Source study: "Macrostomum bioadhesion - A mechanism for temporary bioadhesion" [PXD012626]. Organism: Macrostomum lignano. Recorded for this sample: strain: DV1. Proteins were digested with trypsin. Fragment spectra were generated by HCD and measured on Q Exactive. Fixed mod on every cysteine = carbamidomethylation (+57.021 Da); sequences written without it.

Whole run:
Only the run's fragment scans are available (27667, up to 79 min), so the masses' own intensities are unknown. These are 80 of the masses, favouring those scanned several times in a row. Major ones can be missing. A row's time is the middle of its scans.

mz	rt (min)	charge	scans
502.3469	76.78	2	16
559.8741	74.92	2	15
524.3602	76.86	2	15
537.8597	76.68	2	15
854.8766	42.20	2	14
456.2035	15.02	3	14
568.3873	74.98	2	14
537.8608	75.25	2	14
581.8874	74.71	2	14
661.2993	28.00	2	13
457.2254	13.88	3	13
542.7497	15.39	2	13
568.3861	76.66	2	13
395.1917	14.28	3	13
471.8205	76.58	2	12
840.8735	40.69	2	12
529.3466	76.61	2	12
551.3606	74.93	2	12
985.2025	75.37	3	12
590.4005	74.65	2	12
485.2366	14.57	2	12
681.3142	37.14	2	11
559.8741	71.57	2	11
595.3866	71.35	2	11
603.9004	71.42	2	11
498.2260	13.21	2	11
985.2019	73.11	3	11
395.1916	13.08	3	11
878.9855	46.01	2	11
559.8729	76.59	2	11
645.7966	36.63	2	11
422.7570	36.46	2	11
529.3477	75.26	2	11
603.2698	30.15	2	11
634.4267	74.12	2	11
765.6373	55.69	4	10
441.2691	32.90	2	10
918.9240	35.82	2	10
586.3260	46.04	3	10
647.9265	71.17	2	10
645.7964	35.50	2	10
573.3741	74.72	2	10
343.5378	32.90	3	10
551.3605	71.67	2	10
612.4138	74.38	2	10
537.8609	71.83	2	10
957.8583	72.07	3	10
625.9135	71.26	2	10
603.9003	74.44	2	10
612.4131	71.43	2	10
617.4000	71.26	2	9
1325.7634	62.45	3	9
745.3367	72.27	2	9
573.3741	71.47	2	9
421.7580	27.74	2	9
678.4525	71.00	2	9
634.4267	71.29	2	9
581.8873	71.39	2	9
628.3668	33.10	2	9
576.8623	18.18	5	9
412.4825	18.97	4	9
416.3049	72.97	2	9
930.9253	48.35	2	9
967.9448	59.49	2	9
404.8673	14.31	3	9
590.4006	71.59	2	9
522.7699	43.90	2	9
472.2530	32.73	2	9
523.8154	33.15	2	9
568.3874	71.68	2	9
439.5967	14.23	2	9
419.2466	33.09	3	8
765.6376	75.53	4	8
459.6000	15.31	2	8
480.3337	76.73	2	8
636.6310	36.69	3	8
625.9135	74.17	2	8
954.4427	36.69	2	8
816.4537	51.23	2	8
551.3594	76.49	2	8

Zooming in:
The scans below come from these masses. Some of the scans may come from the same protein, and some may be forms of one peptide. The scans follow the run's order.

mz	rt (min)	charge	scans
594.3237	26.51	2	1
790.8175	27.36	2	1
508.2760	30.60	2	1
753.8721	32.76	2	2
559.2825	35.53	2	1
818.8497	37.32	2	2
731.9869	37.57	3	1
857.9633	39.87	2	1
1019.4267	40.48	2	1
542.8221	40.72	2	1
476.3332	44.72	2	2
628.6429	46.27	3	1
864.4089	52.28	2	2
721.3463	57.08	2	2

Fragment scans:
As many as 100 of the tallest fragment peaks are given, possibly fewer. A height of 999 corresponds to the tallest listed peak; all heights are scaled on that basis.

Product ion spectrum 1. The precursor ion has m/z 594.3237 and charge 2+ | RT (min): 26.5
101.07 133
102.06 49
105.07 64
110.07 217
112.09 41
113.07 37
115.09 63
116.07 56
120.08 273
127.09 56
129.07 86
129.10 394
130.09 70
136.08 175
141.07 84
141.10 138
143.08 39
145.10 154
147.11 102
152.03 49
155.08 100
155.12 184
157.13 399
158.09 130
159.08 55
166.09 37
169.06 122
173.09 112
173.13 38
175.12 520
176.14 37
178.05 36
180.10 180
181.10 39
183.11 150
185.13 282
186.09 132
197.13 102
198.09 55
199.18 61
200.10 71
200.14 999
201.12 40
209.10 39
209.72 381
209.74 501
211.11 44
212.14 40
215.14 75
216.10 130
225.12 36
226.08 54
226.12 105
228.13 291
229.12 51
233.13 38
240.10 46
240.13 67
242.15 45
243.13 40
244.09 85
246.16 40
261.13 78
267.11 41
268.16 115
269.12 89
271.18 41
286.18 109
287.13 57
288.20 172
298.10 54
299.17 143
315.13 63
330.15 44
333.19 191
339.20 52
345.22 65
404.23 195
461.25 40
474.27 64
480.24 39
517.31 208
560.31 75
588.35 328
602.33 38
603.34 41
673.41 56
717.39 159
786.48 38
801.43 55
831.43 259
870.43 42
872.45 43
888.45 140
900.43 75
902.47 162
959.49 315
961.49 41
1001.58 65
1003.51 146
Best hit: LATANEALASAR
Confidence: high
Fragment assignments:
m/z 102.06: imm E
m/z 112.09: imm R-NH3
m/z 157.13: a2
m/z 158.09: y1-NH3
m/z 175.12: y1
m/z 185.13: b2
m/z 246.16: y2
m/z 268.16: b3-H2O
m/z 269.12: TAN-H2O internal
m/z 286.18: b3
m/z 287.13: TAN internal
m/z 315.13: ANE internal
m/z 333.19: y3
m/z 339.20: b4-H2O
m/z 404.23: y4
m/z 517.31: y5
m/z 588.35: y6
m/z 717.39: y7
m/z 831.43: y8
m/z 902.47: y9
m/z 1003.51: y10

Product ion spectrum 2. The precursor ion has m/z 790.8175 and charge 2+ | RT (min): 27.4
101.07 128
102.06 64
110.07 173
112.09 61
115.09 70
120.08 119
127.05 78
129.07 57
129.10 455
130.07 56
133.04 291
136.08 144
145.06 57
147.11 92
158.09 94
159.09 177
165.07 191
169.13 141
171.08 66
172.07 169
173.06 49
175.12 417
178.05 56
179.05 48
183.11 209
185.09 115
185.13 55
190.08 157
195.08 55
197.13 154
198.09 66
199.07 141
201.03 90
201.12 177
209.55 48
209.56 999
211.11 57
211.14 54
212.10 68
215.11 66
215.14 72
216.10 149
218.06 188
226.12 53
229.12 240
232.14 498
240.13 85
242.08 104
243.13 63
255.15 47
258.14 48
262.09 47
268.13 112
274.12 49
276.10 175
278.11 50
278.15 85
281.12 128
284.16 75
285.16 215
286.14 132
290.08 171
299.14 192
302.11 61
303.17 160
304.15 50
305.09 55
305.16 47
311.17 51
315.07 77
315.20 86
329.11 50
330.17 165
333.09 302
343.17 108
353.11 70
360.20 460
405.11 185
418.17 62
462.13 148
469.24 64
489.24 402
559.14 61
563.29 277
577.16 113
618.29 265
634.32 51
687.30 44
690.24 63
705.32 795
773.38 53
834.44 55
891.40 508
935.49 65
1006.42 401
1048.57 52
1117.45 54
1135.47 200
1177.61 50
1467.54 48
Best hit: LN[+0.9840]GCEDWSEEQGR
Confidence: high
Fragment assignments:
m/z 101.07: imm Q
m/z 102.06: imm E
m/z 112.09: imm R-NH3
m/z 133.04: imm C(cam)
m/z 158.09: y1-NH3
m/z 159.09: imm W
m/z 175.12: y1
m/z 201.12: a2
m/z 211.11: b2-H2O
m/z 215.11: y2-NH3
m/z 229.12: b2
m/z 232.14: y2
m/z 258.14: a3
m/z 268.13: b3-H2O
m/z 286.14: b3
m/z 333.09: N[+0.9840]GC internal
m/z 343.17: y3-NH3
m/z 360.20: y3
m/z 405.11: CED internal
m/z 462.13: N[+0.9840]GCE internal
m/z 489.24: y4
m/z 618.29: y5
m/z 687.30: y6-H2O
m/z 690.24: b6
m/z 705.32: y6
m/z 891.40: y7
m/z 1006.42: y8
m/z 1117.45: y9-H2O
m/z 1135.47: y9
m/z 1467.54: y12

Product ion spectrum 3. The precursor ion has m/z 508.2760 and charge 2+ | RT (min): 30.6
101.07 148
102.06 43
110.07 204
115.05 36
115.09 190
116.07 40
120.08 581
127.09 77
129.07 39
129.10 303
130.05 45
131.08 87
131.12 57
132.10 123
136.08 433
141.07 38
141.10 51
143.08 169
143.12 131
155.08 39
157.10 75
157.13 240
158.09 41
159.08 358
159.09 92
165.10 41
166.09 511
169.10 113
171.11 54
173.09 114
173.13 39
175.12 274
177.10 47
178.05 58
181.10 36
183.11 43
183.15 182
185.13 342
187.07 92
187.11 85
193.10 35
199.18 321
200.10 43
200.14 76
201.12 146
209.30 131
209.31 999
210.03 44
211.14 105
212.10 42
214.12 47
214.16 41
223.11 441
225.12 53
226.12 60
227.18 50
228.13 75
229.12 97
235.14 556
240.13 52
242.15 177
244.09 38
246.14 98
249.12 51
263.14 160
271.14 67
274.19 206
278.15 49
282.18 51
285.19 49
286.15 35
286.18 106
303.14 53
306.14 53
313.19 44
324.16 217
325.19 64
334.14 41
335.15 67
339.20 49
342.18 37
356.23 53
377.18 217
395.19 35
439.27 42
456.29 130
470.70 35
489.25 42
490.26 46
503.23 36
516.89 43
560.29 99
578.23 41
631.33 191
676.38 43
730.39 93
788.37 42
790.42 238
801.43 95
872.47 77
Best hit: AAAGLAAWQR selected as M+1
Confidence: medium
Fragment assignments:
m/z 101.07: imm Q
m/z 115.09: a2
m/z 143.08: b2
m/z 158.09: y1-NH3
m/z 159.09: imm W
m/z 175.12: y1
m/z 214.12: b3
m/z 271.14: b4
m/z 286.15: y2-NH3
m/z 489.25: y3
m/z 560.29: y4
m/z 631.33: y5
m/z 801.43: y7
m/z 872.47: y8

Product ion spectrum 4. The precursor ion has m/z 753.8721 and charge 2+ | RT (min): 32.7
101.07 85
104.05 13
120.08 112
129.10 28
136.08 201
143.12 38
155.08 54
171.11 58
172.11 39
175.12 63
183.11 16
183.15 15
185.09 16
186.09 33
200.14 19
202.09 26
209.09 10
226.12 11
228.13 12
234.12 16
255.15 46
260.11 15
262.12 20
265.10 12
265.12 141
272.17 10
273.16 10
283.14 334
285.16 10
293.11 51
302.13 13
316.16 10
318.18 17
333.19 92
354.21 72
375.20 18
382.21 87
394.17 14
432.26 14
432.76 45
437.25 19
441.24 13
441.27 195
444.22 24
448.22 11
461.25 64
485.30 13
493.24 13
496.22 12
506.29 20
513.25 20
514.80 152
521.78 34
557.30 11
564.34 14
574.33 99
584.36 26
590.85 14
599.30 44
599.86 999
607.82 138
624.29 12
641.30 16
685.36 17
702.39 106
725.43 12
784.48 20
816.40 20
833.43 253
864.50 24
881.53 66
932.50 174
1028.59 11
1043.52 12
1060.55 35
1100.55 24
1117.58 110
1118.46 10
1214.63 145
Best hit: YEPGQVMQLQGTR
Confidence: high
Fragment assignments:
m/z 101.07: imm Q
m/z 104.05: imm M
m/z 136.08: imm Y
m/z 175.12: y1
m/z 265.12: a2
m/z 283.14: PGQ internal
m/z 285.16: GQV internal
m/z 293.11: b2
m/z 316.16: y3-NH3
m/z 333.19: y3
m/z 382.21: PGQV internal
m/z 444.22: y4-NH3
m/z 461.25: y4
m/z 513.25: PGQVM internal
m/z 521.78: y9-H2O^2+
m/z 557.30: y5-NH3
m/z 574.33: y5
m/z 599.30: y11-NH3^2+
m/z 607.82: y11^2+
m/z 641.30: PGQVMQ internal
m/z 685.36: y6-NH3
m/z 702.39: y6
m/z 816.40: y7-NH3
m/z 833.43: y7
m/z 932.50: y8
m/z 1060.55: y9
m/z 1100.55: y10-NH3
m/z 1117.58: y10
m/z 1214.63: y11

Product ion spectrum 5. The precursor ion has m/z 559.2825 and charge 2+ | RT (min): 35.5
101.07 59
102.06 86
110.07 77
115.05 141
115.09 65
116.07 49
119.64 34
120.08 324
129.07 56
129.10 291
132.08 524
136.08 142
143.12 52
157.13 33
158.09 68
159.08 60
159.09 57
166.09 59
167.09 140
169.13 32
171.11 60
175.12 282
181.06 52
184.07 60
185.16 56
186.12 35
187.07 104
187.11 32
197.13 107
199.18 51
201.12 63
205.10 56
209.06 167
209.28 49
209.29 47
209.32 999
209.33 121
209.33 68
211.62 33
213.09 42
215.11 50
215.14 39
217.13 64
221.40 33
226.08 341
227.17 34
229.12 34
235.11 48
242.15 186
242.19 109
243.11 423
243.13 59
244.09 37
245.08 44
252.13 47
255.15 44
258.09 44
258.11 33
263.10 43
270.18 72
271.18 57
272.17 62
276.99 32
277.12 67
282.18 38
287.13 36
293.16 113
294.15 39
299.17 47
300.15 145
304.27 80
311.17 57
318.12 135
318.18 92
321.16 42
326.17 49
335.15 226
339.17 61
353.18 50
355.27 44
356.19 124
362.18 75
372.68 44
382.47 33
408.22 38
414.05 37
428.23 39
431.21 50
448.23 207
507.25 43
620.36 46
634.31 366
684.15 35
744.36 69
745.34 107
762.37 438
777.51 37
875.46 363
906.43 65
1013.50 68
Best hit: NQLQWICR
Confidence: high
Fragment assignments:
m/z 101.07: imm Q
m/z 158.09: y1-NH3
m/z 159.09: imm W
m/z 175.12: y1
m/z 215.11: a2
m/z 226.08: b2-NH3
m/z 243.11: b2
m/z 318.12: y2-NH3
m/z 335.15: y2
m/z 339.17: b3-NH3
m/z 356.19: b3
m/z 428.23: LQW internal
m/z 431.21: y3-NH3
m/z 448.23: y3
m/z 634.31: y4
m/z 745.34: y5-NH3
m/z 762.37: y5
m/z 875.46: y6

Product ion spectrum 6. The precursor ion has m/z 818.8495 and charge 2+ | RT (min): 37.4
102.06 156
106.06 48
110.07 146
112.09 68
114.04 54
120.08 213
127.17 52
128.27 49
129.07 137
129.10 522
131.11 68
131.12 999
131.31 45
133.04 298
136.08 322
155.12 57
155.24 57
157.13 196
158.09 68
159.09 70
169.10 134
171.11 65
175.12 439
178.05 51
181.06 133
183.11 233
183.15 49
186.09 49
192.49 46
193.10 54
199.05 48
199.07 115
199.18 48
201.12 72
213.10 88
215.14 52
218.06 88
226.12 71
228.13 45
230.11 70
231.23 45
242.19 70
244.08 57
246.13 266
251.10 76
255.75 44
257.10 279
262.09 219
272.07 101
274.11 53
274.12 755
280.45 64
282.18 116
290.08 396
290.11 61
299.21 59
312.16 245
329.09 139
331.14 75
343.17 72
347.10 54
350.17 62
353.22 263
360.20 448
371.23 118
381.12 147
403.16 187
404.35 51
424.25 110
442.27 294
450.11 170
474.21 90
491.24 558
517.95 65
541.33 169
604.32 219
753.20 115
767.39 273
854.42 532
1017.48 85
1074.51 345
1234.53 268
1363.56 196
Best hit: LCECGYSYIMGQR
Confidence: high
Fragment assignments:
m/z 102.06: imm E
m/z 112.09: imm R-NH3
m/z 133.04: imm C(cam)
m/z 136.08: imm Y
m/z 158.09: y1-NH3
m/z 175.12: y1
m/z 246.13: a2
m/z 274.12: b2
m/z 329.09: ECG-H2O internal
m/z 343.17: y3-NH3
m/z 347.10: ECG internal
m/z 360.20: y3
m/z 381.12: CGY internal
m/z 403.16: b3
m/z 450.11: CEC internal
m/z 474.21: y4-NH3
m/z 491.24: y4
m/z 604.32: y5
m/z 767.39: y6
m/z 854.42: y7
m/z 1017.48: y8
m/z 1074.51: y9
m/z 1234.53: y10

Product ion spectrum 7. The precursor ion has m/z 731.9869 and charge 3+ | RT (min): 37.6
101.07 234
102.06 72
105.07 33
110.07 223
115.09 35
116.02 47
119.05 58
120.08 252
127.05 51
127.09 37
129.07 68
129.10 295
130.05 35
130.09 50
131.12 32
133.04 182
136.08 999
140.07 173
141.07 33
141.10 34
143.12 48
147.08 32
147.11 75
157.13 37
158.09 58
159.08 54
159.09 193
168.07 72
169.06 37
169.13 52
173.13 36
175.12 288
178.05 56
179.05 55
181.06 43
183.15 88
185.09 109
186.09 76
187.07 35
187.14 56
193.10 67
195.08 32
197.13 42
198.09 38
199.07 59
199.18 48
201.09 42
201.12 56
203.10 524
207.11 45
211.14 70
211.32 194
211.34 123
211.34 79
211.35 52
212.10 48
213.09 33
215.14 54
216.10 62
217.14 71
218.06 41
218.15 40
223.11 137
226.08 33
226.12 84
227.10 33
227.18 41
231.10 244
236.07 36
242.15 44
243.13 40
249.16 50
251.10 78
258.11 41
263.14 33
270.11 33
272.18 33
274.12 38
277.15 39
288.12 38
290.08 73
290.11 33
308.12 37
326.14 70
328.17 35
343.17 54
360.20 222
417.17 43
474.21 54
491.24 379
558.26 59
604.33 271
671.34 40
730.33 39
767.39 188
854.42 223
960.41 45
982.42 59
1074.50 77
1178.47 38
Relative to scan 6, the neutral mass is about 557.25 Da heavier. Shared peaks include scan 6's y1, y3, y4, y5, y6, y7 and y9. Moved by the same mass: that scan's b3 to 960.41 (b8 here).
Best hit: TEGNRLCECGYSYIMGQR
Confidence: high
Fragment assignments:
m/z 101.07: imm Q
m/z 102.06: imm E
m/z 133.04: imm C(cam)
m/z 136.08: imm Y
m/z 158.09: y1-NH3
m/z 159.08: EG-CO internal
m/z 169.06: EG-H2O internal
m/z 175.12: y1
m/z 186.09: GQ internal
m/z 187.07: EG internal
m/z 203.10: a2
m/z 213.09: b2-H2O
m/z 218.06: CG internal
m/z 223.11: YS-CO internal
m/z 231.10: b2
m/z 249.16: YI-CO internal
m/z 251.10: YS internal
m/z 270.11: b3-H2O
m/z 274.12: LC internal
m/z 277.15: YI internal
m/z 288.12: b3
m/z 290.08: CE internal
m/z 290.11: GYS-H2O internal
m/z 308.12: GYS internal
m/z 328.17: GNR internal
m/z 343.17: y3-NH3
m/z 360.20: y3
m/z 474.21: y4-NH3
m/z 491.24: y4
m/z 558.26: b5
m/z 604.33: y5
m/z 671.34: b6
m/z 767.39: y6
m/z 854.42: y7
m/z 960.41: b8
m/z 982.42: y16^2+
m/z 1074.50: y9

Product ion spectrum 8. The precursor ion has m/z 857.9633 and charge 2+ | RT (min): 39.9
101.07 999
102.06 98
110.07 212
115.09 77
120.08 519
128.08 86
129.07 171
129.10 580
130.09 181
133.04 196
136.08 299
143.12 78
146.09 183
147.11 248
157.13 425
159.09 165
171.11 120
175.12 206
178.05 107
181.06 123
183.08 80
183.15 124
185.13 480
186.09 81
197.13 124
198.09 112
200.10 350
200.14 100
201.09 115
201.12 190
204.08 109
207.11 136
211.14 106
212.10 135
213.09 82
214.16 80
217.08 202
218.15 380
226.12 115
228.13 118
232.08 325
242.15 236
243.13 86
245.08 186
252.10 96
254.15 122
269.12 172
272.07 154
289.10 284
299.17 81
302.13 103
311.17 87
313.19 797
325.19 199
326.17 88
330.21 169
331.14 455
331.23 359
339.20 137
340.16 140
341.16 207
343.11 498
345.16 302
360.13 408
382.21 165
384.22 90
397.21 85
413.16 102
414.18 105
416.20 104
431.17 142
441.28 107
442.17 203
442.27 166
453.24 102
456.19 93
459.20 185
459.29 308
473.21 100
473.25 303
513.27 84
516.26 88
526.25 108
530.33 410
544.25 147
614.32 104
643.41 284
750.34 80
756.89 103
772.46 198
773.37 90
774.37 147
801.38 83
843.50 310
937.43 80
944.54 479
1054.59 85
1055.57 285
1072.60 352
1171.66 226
Best hit: LAQCAVQTAELAQLAK
Confidence: high
Fragment assignments:
m/z 101.07: imm Q
m/z 102.06: imm E
m/z 129.10: y1-H2O
m/z 130.09: y1-NH3
m/z 133.04: imm C(cam)
m/z 147.11: y1
m/z 157.13: a2
m/z 185.13: b2
m/z 200.14: y2-H2O
m/z 201.12: y2-NH3
m/z 218.15: y2
m/z 299.17: AVQ internal
m/z 302.13: TAE internal
m/z 313.19: b3
m/z 331.14: CAV internal
m/z 331.23: y3
m/z 360.13: AQC internal
m/z 384.22: AQLA internal
m/z 431.17: AQCA internal
m/z 441.28: y4-H2O
m/z 442.27: y4-NH3
m/z 456.19: b4-NH3
m/z 459.20: QCAV internal
m/z 459.29: y4
m/z 473.21: b4
m/z 516.26: a5
m/z 530.33: y5
m/z 544.25: b5
m/z 643.41: y6
m/z 756.89: y14-H2O^2+
m/z 772.46: y7
m/z 843.50: y8
m/z 944.54: y9
m/z 1054.59: y10-H2O
m/z 1055.57: y10-NH3
m/z 1072.60: y10
m/z 1171.66: y11

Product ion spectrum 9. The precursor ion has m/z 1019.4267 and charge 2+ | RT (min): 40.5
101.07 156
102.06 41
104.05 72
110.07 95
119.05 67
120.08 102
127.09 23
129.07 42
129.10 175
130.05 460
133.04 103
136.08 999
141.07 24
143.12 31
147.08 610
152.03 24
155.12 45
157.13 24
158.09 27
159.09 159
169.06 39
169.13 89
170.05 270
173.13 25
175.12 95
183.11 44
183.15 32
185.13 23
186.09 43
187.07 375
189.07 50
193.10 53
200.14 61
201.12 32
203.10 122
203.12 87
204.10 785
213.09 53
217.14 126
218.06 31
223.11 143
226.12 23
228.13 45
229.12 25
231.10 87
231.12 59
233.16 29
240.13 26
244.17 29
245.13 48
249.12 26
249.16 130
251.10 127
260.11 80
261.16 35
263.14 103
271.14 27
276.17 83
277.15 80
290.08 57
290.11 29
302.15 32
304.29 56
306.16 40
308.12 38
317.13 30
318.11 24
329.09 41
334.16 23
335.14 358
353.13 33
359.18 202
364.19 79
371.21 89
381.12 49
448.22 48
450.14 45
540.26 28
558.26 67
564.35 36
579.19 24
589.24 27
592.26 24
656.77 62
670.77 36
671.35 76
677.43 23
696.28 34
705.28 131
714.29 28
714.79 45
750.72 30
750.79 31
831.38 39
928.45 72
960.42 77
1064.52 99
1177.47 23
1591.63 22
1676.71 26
Relative to scan 7, the neutral mass is about 156.10 Da lighter. Recurring here: scan 7's b2, b5, b6 and b8. Shifted by that mass: that scan's y3 to 204.10 (y2 here), y4 to 335.14 (y3 here), y5 to 448.22 (y4 here).
Best hit: TEGNRLCECGYSYIMGQ
Confidence: high
Fragment assignments:
m/z 101.07: imm Q
m/z 102.06: imm E
m/z 104.05: imm M
m/z 129.07: y1-H2O
m/z 130.05: y1-NH3
m/z 133.04: imm C(cam)
m/z 136.08: imm Y
m/z 147.08: y1
m/z 186.09: y2-H2O
m/z 187.07: y2-NH3
m/z 189.07: MG internal
m/z 203.10: a2
m/z 204.10: y2
m/z 213.09: b2-H2O
m/z 217.14: IM-CO internal
m/z 218.06: CG internal
m/z 223.11: YS-CO internal
m/z 231.10: b2
m/z 245.13: IM internal
m/z 249.16: YI-CO internal
m/z 251.10: YS internal
m/z 277.15: YI internal
m/z 290.08: CE internal
m/z 290.11: GYS-H2O internal
m/z 302.15: IMG internal
m/z 308.12: GYS internal
m/z 317.13: y3-H2O
m/z 318.11: y3-NH3
m/z 335.14: y3
m/z 364.19: SYI internal
m/z 381.12: CGY internal
m/z 448.22: y4
m/z 540.26: b5-H2O
m/z 558.26: b5
m/z 589.24: b10^2+
m/z 670.77: b11^2+
m/z 671.35: b6
m/z 705.28: b12-H2O^2+
m/z 714.29: b12^2+
m/z 714.79: b12^2+ M+1
m/z 831.38: b7
m/z 960.42: b8
m/z 1177.47: b10

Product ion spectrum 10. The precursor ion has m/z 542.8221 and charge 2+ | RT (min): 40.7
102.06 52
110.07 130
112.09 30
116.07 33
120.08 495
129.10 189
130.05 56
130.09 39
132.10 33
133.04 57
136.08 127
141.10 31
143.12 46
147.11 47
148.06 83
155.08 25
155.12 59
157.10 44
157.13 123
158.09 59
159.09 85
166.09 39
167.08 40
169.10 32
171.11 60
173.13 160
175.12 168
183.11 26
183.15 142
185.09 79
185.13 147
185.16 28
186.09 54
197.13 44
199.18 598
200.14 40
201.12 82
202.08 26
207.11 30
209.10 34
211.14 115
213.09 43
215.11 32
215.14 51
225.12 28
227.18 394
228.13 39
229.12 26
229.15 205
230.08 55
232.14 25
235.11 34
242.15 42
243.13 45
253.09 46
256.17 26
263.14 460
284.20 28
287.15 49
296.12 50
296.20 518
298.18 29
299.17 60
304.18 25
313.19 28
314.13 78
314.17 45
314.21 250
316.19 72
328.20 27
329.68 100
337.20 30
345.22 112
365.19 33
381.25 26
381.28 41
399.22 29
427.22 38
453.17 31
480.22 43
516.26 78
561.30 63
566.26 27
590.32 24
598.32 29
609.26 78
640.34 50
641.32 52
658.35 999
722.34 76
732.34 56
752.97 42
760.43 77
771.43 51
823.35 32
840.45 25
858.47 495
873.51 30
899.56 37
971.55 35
Best hit: LLSIPSELGR
Confidence: high
Fragment assignments:
m/z 102.06: imm E
m/z 112.09: imm R-NH3
m/z 143.12: LG-CO internal
m/z 157.10: PS-CO internal
m/z 158.09: y1-NH3
m/z 167.08: PS-H2O internal
m/z 171.11: LG internal
m/z 173.13: LS-CO internal
m/z 175.12: y1
m/z 183.11: LS-H2O internal
m/z 183.15: IP-CO internal
m/z 185.09: PS internal
m/z 199.18: a2
m/z 201.12: LS internal
m/z 211.14: IP internal
m/z 215.11: y2-NH3
m/z 215.14: EL-CO internal
m/z 225.12: EL-H2O internal
m/z 227.18: b2
m/z 232.14: y2
m/z 243.13: EL internal
m/z 296.12: PSE-H2O internal
m/z 296.20: b3-H2O
m/z 298.18: SIP internal
m/z 314.13: PSE internal
m/z 314.21: b3
m/z 328.20: y3-NH3
m/z 329.68: y6^2+
m/z 345.22: y3
m/z 427.22: IPSE internal
m/z 561.30: y5
m/z 640.34: y6-H2O
m/z 641.32: y6-NH3
m/z 658.35: y6
m/z 771.43: y7
m/z 858.47: y8
m/z 971.55: y9

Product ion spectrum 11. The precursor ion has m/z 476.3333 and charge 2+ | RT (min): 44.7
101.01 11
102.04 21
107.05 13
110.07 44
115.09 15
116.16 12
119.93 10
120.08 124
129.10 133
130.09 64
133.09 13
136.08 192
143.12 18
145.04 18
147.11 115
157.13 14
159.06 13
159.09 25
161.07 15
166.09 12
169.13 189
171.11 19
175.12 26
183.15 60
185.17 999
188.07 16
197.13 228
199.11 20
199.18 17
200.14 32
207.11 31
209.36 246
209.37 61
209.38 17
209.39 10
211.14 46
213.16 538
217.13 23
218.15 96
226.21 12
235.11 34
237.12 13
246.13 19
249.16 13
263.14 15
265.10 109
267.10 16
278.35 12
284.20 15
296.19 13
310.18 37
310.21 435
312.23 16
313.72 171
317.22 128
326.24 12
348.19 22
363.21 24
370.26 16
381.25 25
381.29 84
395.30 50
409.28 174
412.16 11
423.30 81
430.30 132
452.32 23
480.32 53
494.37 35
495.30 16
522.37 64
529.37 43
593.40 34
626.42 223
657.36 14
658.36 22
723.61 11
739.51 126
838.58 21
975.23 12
Best hit: IVLPVLVAK
Confidence: high
Fragment assignments:
m/z 129.10: y1-H2O
m/z 130.09: y1-NH3
m/z 143.12: VA-CO internal
m/z 147.11: y1
m/z 169.13: PV-CO internal
m/z 171.11: VA internal
m/z 183.15: LP-CO internal
m/z 185.17: a2
m/z 197.13: PV internal
m/z 200.14: y2-H2O
m/z 211.14: LP internal
m/z 213.16: b2
m/z 218.15: y2
m/z 284.20: LVA internal
m/z 310.21: VLP internal
m/z 312.23: VLV internal
m/z 313.72: y6^2+
m/z 317.22: y3
m/z 326.24: b3
m/z 370.26: y7^2+
m/z 395.30: a4
m/z 409.28: VLPV internal
m/z 423.30: b4
m/z 430.30: y4
m/z 480.32: PVLVA internal
m/z 494.37: a5
m/z 522.37: b5
m/z 529.37: y5
m/z 626.42: y6
m/z 739.51: y7
m/z 838.58: y8

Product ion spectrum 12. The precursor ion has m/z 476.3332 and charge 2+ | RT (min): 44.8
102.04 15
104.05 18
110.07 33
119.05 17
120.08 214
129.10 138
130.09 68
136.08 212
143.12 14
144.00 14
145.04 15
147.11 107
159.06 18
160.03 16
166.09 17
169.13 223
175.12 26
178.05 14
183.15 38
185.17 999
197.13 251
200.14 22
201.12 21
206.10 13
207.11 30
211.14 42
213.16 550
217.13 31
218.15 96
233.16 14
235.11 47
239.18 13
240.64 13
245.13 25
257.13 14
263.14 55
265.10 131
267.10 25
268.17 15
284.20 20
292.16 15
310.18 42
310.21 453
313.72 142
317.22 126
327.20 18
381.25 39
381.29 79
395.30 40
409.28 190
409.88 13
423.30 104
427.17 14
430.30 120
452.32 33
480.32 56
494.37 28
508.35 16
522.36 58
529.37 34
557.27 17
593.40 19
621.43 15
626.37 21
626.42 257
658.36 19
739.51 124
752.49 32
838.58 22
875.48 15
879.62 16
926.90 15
The same precursor as scan 11 and at about the same time. Shared peaks include that scan's y2, y3, y4, y5, y6, y6^2+, y7 and y8.
Best hit: IVLPVLVAK
Confidence: high
Fragment assignments:
m/z 129.10: y1-H2O
m/z 130.09: y1-NH3
m/z 147.11: y1
m/z 169.13: PV-CO internal
m/z 183.15: LP-CO internal
m/z 185.17: a2
m/z 197.13: PV internal
m/z 200.14: y2-H2O
m/z 201.12: y2-NH3
m/z 211.14: LP internal
m/z 213.16: b2
m/z 218.15: y2
m/z 284.20: LVA internal
m/z 310.21: VLP internal
m/z 313.72: y6^2+
m/z 317.22: y3
m/z 395.30: a4
m/z 409.28: VLPV internal
m/z 423.30: b4
m/z 430.30: y4
m/z 480.32: PVLVA internal
m/z 494.37: a5
m/z 522.36: b5
m/z 529.37: y5
m/z 626.42: y6
m/z 739.51: y7
m/z 838.58: y8

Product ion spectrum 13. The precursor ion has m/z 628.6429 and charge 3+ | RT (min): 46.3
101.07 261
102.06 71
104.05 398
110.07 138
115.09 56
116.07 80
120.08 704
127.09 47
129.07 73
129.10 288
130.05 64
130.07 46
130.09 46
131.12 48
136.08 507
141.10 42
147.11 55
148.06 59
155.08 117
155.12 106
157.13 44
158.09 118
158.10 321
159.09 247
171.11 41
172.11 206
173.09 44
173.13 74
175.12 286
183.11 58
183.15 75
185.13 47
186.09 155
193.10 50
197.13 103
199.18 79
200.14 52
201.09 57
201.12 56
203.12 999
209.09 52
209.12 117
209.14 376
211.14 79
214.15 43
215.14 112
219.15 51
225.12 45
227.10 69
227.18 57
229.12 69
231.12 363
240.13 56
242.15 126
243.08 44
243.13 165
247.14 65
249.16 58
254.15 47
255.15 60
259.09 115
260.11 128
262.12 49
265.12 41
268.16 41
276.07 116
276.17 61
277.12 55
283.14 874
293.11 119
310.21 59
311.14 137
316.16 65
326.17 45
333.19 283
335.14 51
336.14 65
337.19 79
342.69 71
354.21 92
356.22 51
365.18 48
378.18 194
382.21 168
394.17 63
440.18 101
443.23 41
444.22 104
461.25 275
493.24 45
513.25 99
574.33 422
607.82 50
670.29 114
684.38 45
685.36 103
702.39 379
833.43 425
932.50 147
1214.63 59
Compared with scan 4, the neutral mass is about 377.18 Da heavier. The peaks in common include that scan's y3, y4, y5, y6, y7, y8, y11 and y11^2+. Moved by the same mass: that scan's b2 to 670.29 (b5 here).
Best hit: MVFYEPGQVMQLQGTR
Confidence: high
Fragment assignments:
m/z 101.07: imm Q
m/z 102.06: imm E
m/z 104.05: imm M
m/z 120.08: imm F
m/z 127.09: PG-CO internal
m/z 136.08: imm Y
m/z 155.08: PG internal
m/z 158.09: y1-NH3
m/z 175.12: y1
m/z 186.09: GQ internal
m/z 203.12: a2
m/z 209.09: EP-H2O internal
m/z 214.15: QL-CO internal
m/z 219.15: VF-CO internal
m/z 227.10: EP internal
m/z 231.12: b2
m/z 242.15: QL internal
m/z 247.14: VF internal
m/z 260.11: MQ internal
m/z 265.12: YE-CO internal
m/z 276.17: y2
m/z 283.14: PGQ internal
m/z 293.11: YE internal
m/z 311.14: FY internal
m/z 316.16: y3-NH3
m/z 333.19: y3
m/z 342.69: y6-H2O^2+
m/z 378.18: b3
m/z 382.21: PGQV internal
m/z 440.18: FYE internal
m/z 443.23: y4-H2O
m/z 444.22: y4-NH3
m/z 461.25: y4
m/z 513.25: PGQVM internal
m/z 574.33: y5
m/z 607.82: y11^2+
m/z 670.29: b5
m/z 684.38: y6-H2O
m/z 685.36: y6-NH3
m/z 702.39: y6
m/z 833.43: y7
m/z 932.50: y8
m/z 1214.63: y11

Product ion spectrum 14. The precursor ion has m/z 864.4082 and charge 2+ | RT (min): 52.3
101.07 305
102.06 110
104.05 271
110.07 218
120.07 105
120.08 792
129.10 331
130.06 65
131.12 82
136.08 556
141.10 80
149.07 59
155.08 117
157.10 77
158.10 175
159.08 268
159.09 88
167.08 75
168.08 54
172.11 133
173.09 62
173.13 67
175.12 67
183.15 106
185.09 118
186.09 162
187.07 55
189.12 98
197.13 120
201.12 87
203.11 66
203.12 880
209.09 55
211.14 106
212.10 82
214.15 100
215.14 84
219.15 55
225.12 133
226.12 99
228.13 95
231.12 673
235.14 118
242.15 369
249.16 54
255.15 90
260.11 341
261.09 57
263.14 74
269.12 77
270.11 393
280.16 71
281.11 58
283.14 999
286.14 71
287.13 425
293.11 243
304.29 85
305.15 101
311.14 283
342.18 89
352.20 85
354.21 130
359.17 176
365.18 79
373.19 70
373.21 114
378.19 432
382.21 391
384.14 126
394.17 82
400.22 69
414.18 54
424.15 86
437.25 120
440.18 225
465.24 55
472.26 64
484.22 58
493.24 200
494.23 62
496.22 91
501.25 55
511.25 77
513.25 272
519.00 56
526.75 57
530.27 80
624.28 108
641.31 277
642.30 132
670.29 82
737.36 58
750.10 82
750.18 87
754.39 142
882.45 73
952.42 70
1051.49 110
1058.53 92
Compared with scan 13, this peptide measures about 156.11 Da lighter. Recurring here: that scan's b2, b3 and b5. Moved by the same mass: that scan's y2 to 120.07 (y1 here), y4 to 305.15 (y3 here), y11 to 1058.53 (y10 here).
Best hit: MVFYEPGQVMQLQGT
Confidence: high
Fragment assignments:
m/z 101.07: imm Q
m/z 102.06: y1-H2O
m/z 104.05: imm M
m/z 120.07: y1
m/z 120.08: imm F
m/z 136.08: imm Y
m/z 159.08: y2-H2O
m/z 203.12: a2
m/z 231.12: b2
m/z 283.14: PGQ internal
m/z 287.13: y3-H2O
m/z 305.15: y3
m/z 359.17: QVM internal
m/z 378.19: b3
m/z 382.21: PGQV internal
m/z 400.22: y4-H2O
m/z 440.18: FYE internal
m/z 472.26: VMQL internal
m/z 501.25: MQLQ internal
m/z 513.25: PGQVM internal
m/z 641.31: PGQVMQ internal
m/z 642.30: a5
m/z 670.29: b5
m/z 952.42: b8
m/z 1051.49: b9
m/z 1058.53: y10

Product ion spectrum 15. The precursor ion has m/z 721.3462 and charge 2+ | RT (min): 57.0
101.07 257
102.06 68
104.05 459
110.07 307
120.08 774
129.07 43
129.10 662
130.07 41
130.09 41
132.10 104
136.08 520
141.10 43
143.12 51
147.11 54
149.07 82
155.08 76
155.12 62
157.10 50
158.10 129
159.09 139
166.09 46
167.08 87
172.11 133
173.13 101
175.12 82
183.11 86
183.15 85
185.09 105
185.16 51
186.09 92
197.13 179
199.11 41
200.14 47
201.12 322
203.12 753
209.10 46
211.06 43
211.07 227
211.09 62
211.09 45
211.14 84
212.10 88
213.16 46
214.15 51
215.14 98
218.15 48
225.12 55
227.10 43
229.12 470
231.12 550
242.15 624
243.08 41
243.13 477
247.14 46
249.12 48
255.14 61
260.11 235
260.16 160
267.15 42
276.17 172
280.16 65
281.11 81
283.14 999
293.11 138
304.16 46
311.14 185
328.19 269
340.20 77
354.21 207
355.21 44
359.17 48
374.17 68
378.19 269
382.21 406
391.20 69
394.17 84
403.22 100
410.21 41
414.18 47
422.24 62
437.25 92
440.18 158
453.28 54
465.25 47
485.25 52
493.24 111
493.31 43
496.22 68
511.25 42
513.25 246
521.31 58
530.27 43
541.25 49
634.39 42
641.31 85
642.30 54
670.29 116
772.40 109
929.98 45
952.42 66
Compared with scan 14, the neutral mass is about 286.12 Da lighter. Recurring here: that scan's b2, b3, b5 and b8. Moved by the same mass: scan 14's y10 to 772.40 (y7 here).
Best hit: MVFYEPGQVMQL
Confidence: high
Fragment assignments:
m/z 101.07: imm Q
m/z 102.06: imm E
m/z 104.05: imm M
m/z 120.08: imm F
m/z 132.10: y1
m/z 136.08: imm Y
m/z 203.12: a2
m/z 231.12: b2
m/z 242.15: y2-H2O
m/z 243.13: y2-NH3
m/z 260.16: y2
m/z 283.14: PGQ internal
m/z 359.17: QVM internal
m/z 374.17: y3-NH3
m/z 378.19: b3
m/z 382.21: PGQV internal
m/z 391.20: y3
m/z 410.21: VFY internal
m/z 440.18: FYE internal
m/z 513.25: a4
m/z 541.25: b4
m/z 641.31: PGQVMQ internal
m/z 642.30: a5
m/z 670.29: b5
m/z 772.40: y7
m/z 952.42: b8

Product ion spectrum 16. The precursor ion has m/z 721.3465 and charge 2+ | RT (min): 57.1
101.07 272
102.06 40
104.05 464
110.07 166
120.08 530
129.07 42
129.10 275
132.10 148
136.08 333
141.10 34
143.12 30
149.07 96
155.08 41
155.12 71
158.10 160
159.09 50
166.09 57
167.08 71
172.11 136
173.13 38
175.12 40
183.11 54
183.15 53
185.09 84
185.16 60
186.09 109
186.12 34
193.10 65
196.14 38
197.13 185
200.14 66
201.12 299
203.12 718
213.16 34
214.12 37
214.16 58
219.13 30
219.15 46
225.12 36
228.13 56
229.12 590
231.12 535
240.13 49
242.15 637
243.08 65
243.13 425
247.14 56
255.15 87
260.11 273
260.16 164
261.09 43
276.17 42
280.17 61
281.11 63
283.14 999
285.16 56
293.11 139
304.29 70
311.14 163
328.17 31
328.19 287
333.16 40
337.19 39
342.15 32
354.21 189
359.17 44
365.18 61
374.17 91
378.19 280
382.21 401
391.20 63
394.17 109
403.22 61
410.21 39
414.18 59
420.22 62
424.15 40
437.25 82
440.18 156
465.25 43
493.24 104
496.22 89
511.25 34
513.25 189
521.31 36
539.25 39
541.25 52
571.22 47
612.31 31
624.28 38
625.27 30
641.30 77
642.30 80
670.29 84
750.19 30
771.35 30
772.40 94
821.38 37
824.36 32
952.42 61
The same precursor as scan 15 and at about the same time. Shared peaks include that scan's b3, b4, b5, b8, y1, y2, y3 and y7.
Best hit: MVFYEPGQVMQL
Confidence: high
Fragment assignments:
m/z 101.07: imm Q
m/z 102.06: imm E
m/z 104.05: imm M
m/z 120.08: imm F
m/z 132.10: y1
m/z 136.08: imm Y
m/z 203.12: a2
m/z 231.12: b2
m/z 242.15: y2-H2O
m/z 243.13: y2-NH3
m/z 260.16: y2
m/z 283.14: PGQ internal
m/z 285.16: GQV internal
m/z 359.17: QVM internal
m/z 374.17: y3-NH3
m/z 378.19: b3
m/z 382.21: PGQV internal
m/z 391.20: y3
m/z 410.21: VFY internal
m/z 440.18: FYE internal
m/z 513.25: a4
m/z 539.25: VFYE internal
m/z 541.25: b4
m/z 641.30: PGQVMQ internal
m/z 642.30: a5
m/z 670.29: b5
m/z 772.40: y7
m/z 824.36: b7
m/z 952.42: b8

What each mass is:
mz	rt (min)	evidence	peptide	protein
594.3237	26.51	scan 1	LATANEALASAR	Spectrin beta chain (A0A267G281)
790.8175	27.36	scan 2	LN[+0.9840]GCEDWSEEQGR	Uncharacterized protein (A0A267H4Y3)
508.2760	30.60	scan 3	AAAGLAAWQR selected as M+1 (uncertain)	Spectrin beta chain (A0A267G281), if the peptide is right
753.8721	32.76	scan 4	YEPGQVMQLQGTR	Uncharacterized protein (A0A267H4Y3)
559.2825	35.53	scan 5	NQLQWICR	Uncharacterized protein (A0A267H4Y3)
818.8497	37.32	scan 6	LCECGYSYIMGQR	Uncharacterized protein (A0A267H4Y3)
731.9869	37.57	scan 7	TEGNRLCECGYSYIMGQR	Uncharacterized protein (A0A267H4Y3)
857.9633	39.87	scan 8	LAQCAVQTAELAQLAK	Spectrin beta chain (A0A267G281)
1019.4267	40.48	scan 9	TEGNRLCECGYSYIMGQ	Uncharacterized protein (A0A267H4Y3)
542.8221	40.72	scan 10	LLSIPSELGR	Spectrin beta chain (A0A267G281)
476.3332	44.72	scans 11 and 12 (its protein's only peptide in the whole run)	IVLPVLVAK	Uncharacterized protein (A0A267H8P0) (rests on one peptide)
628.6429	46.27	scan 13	MVFYEPGQVMQLQGTR	Uncharacterized protein (A0A267H4Y3)
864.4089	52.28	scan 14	MVFYEPGQVMQLQGT	Uncharacterized protein (A0A267H4Y3)
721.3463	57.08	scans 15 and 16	MVFYEPGQVMQL	Uncharacterized protein (A0A267H4Y3)

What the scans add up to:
- Scans 1, 8 and 10: 3 peptides of Spectrin beta chain (BOX15_Mlig002032g6, A0A267G281). These scans cover residues 1520-1531, 1700-1715 and 2103-2112 of its 4124 residues. Scan 3 may belong here too.
- Scans 2, 4, 5, 6, 7, 9, 13, 14, 15 and 16: 9 peptides of Uncharacterized protein (BOX15_Mlig010735g2, A0A267H4Y3). These scans cover residues 79-96 and 98-134 of its 160 residues.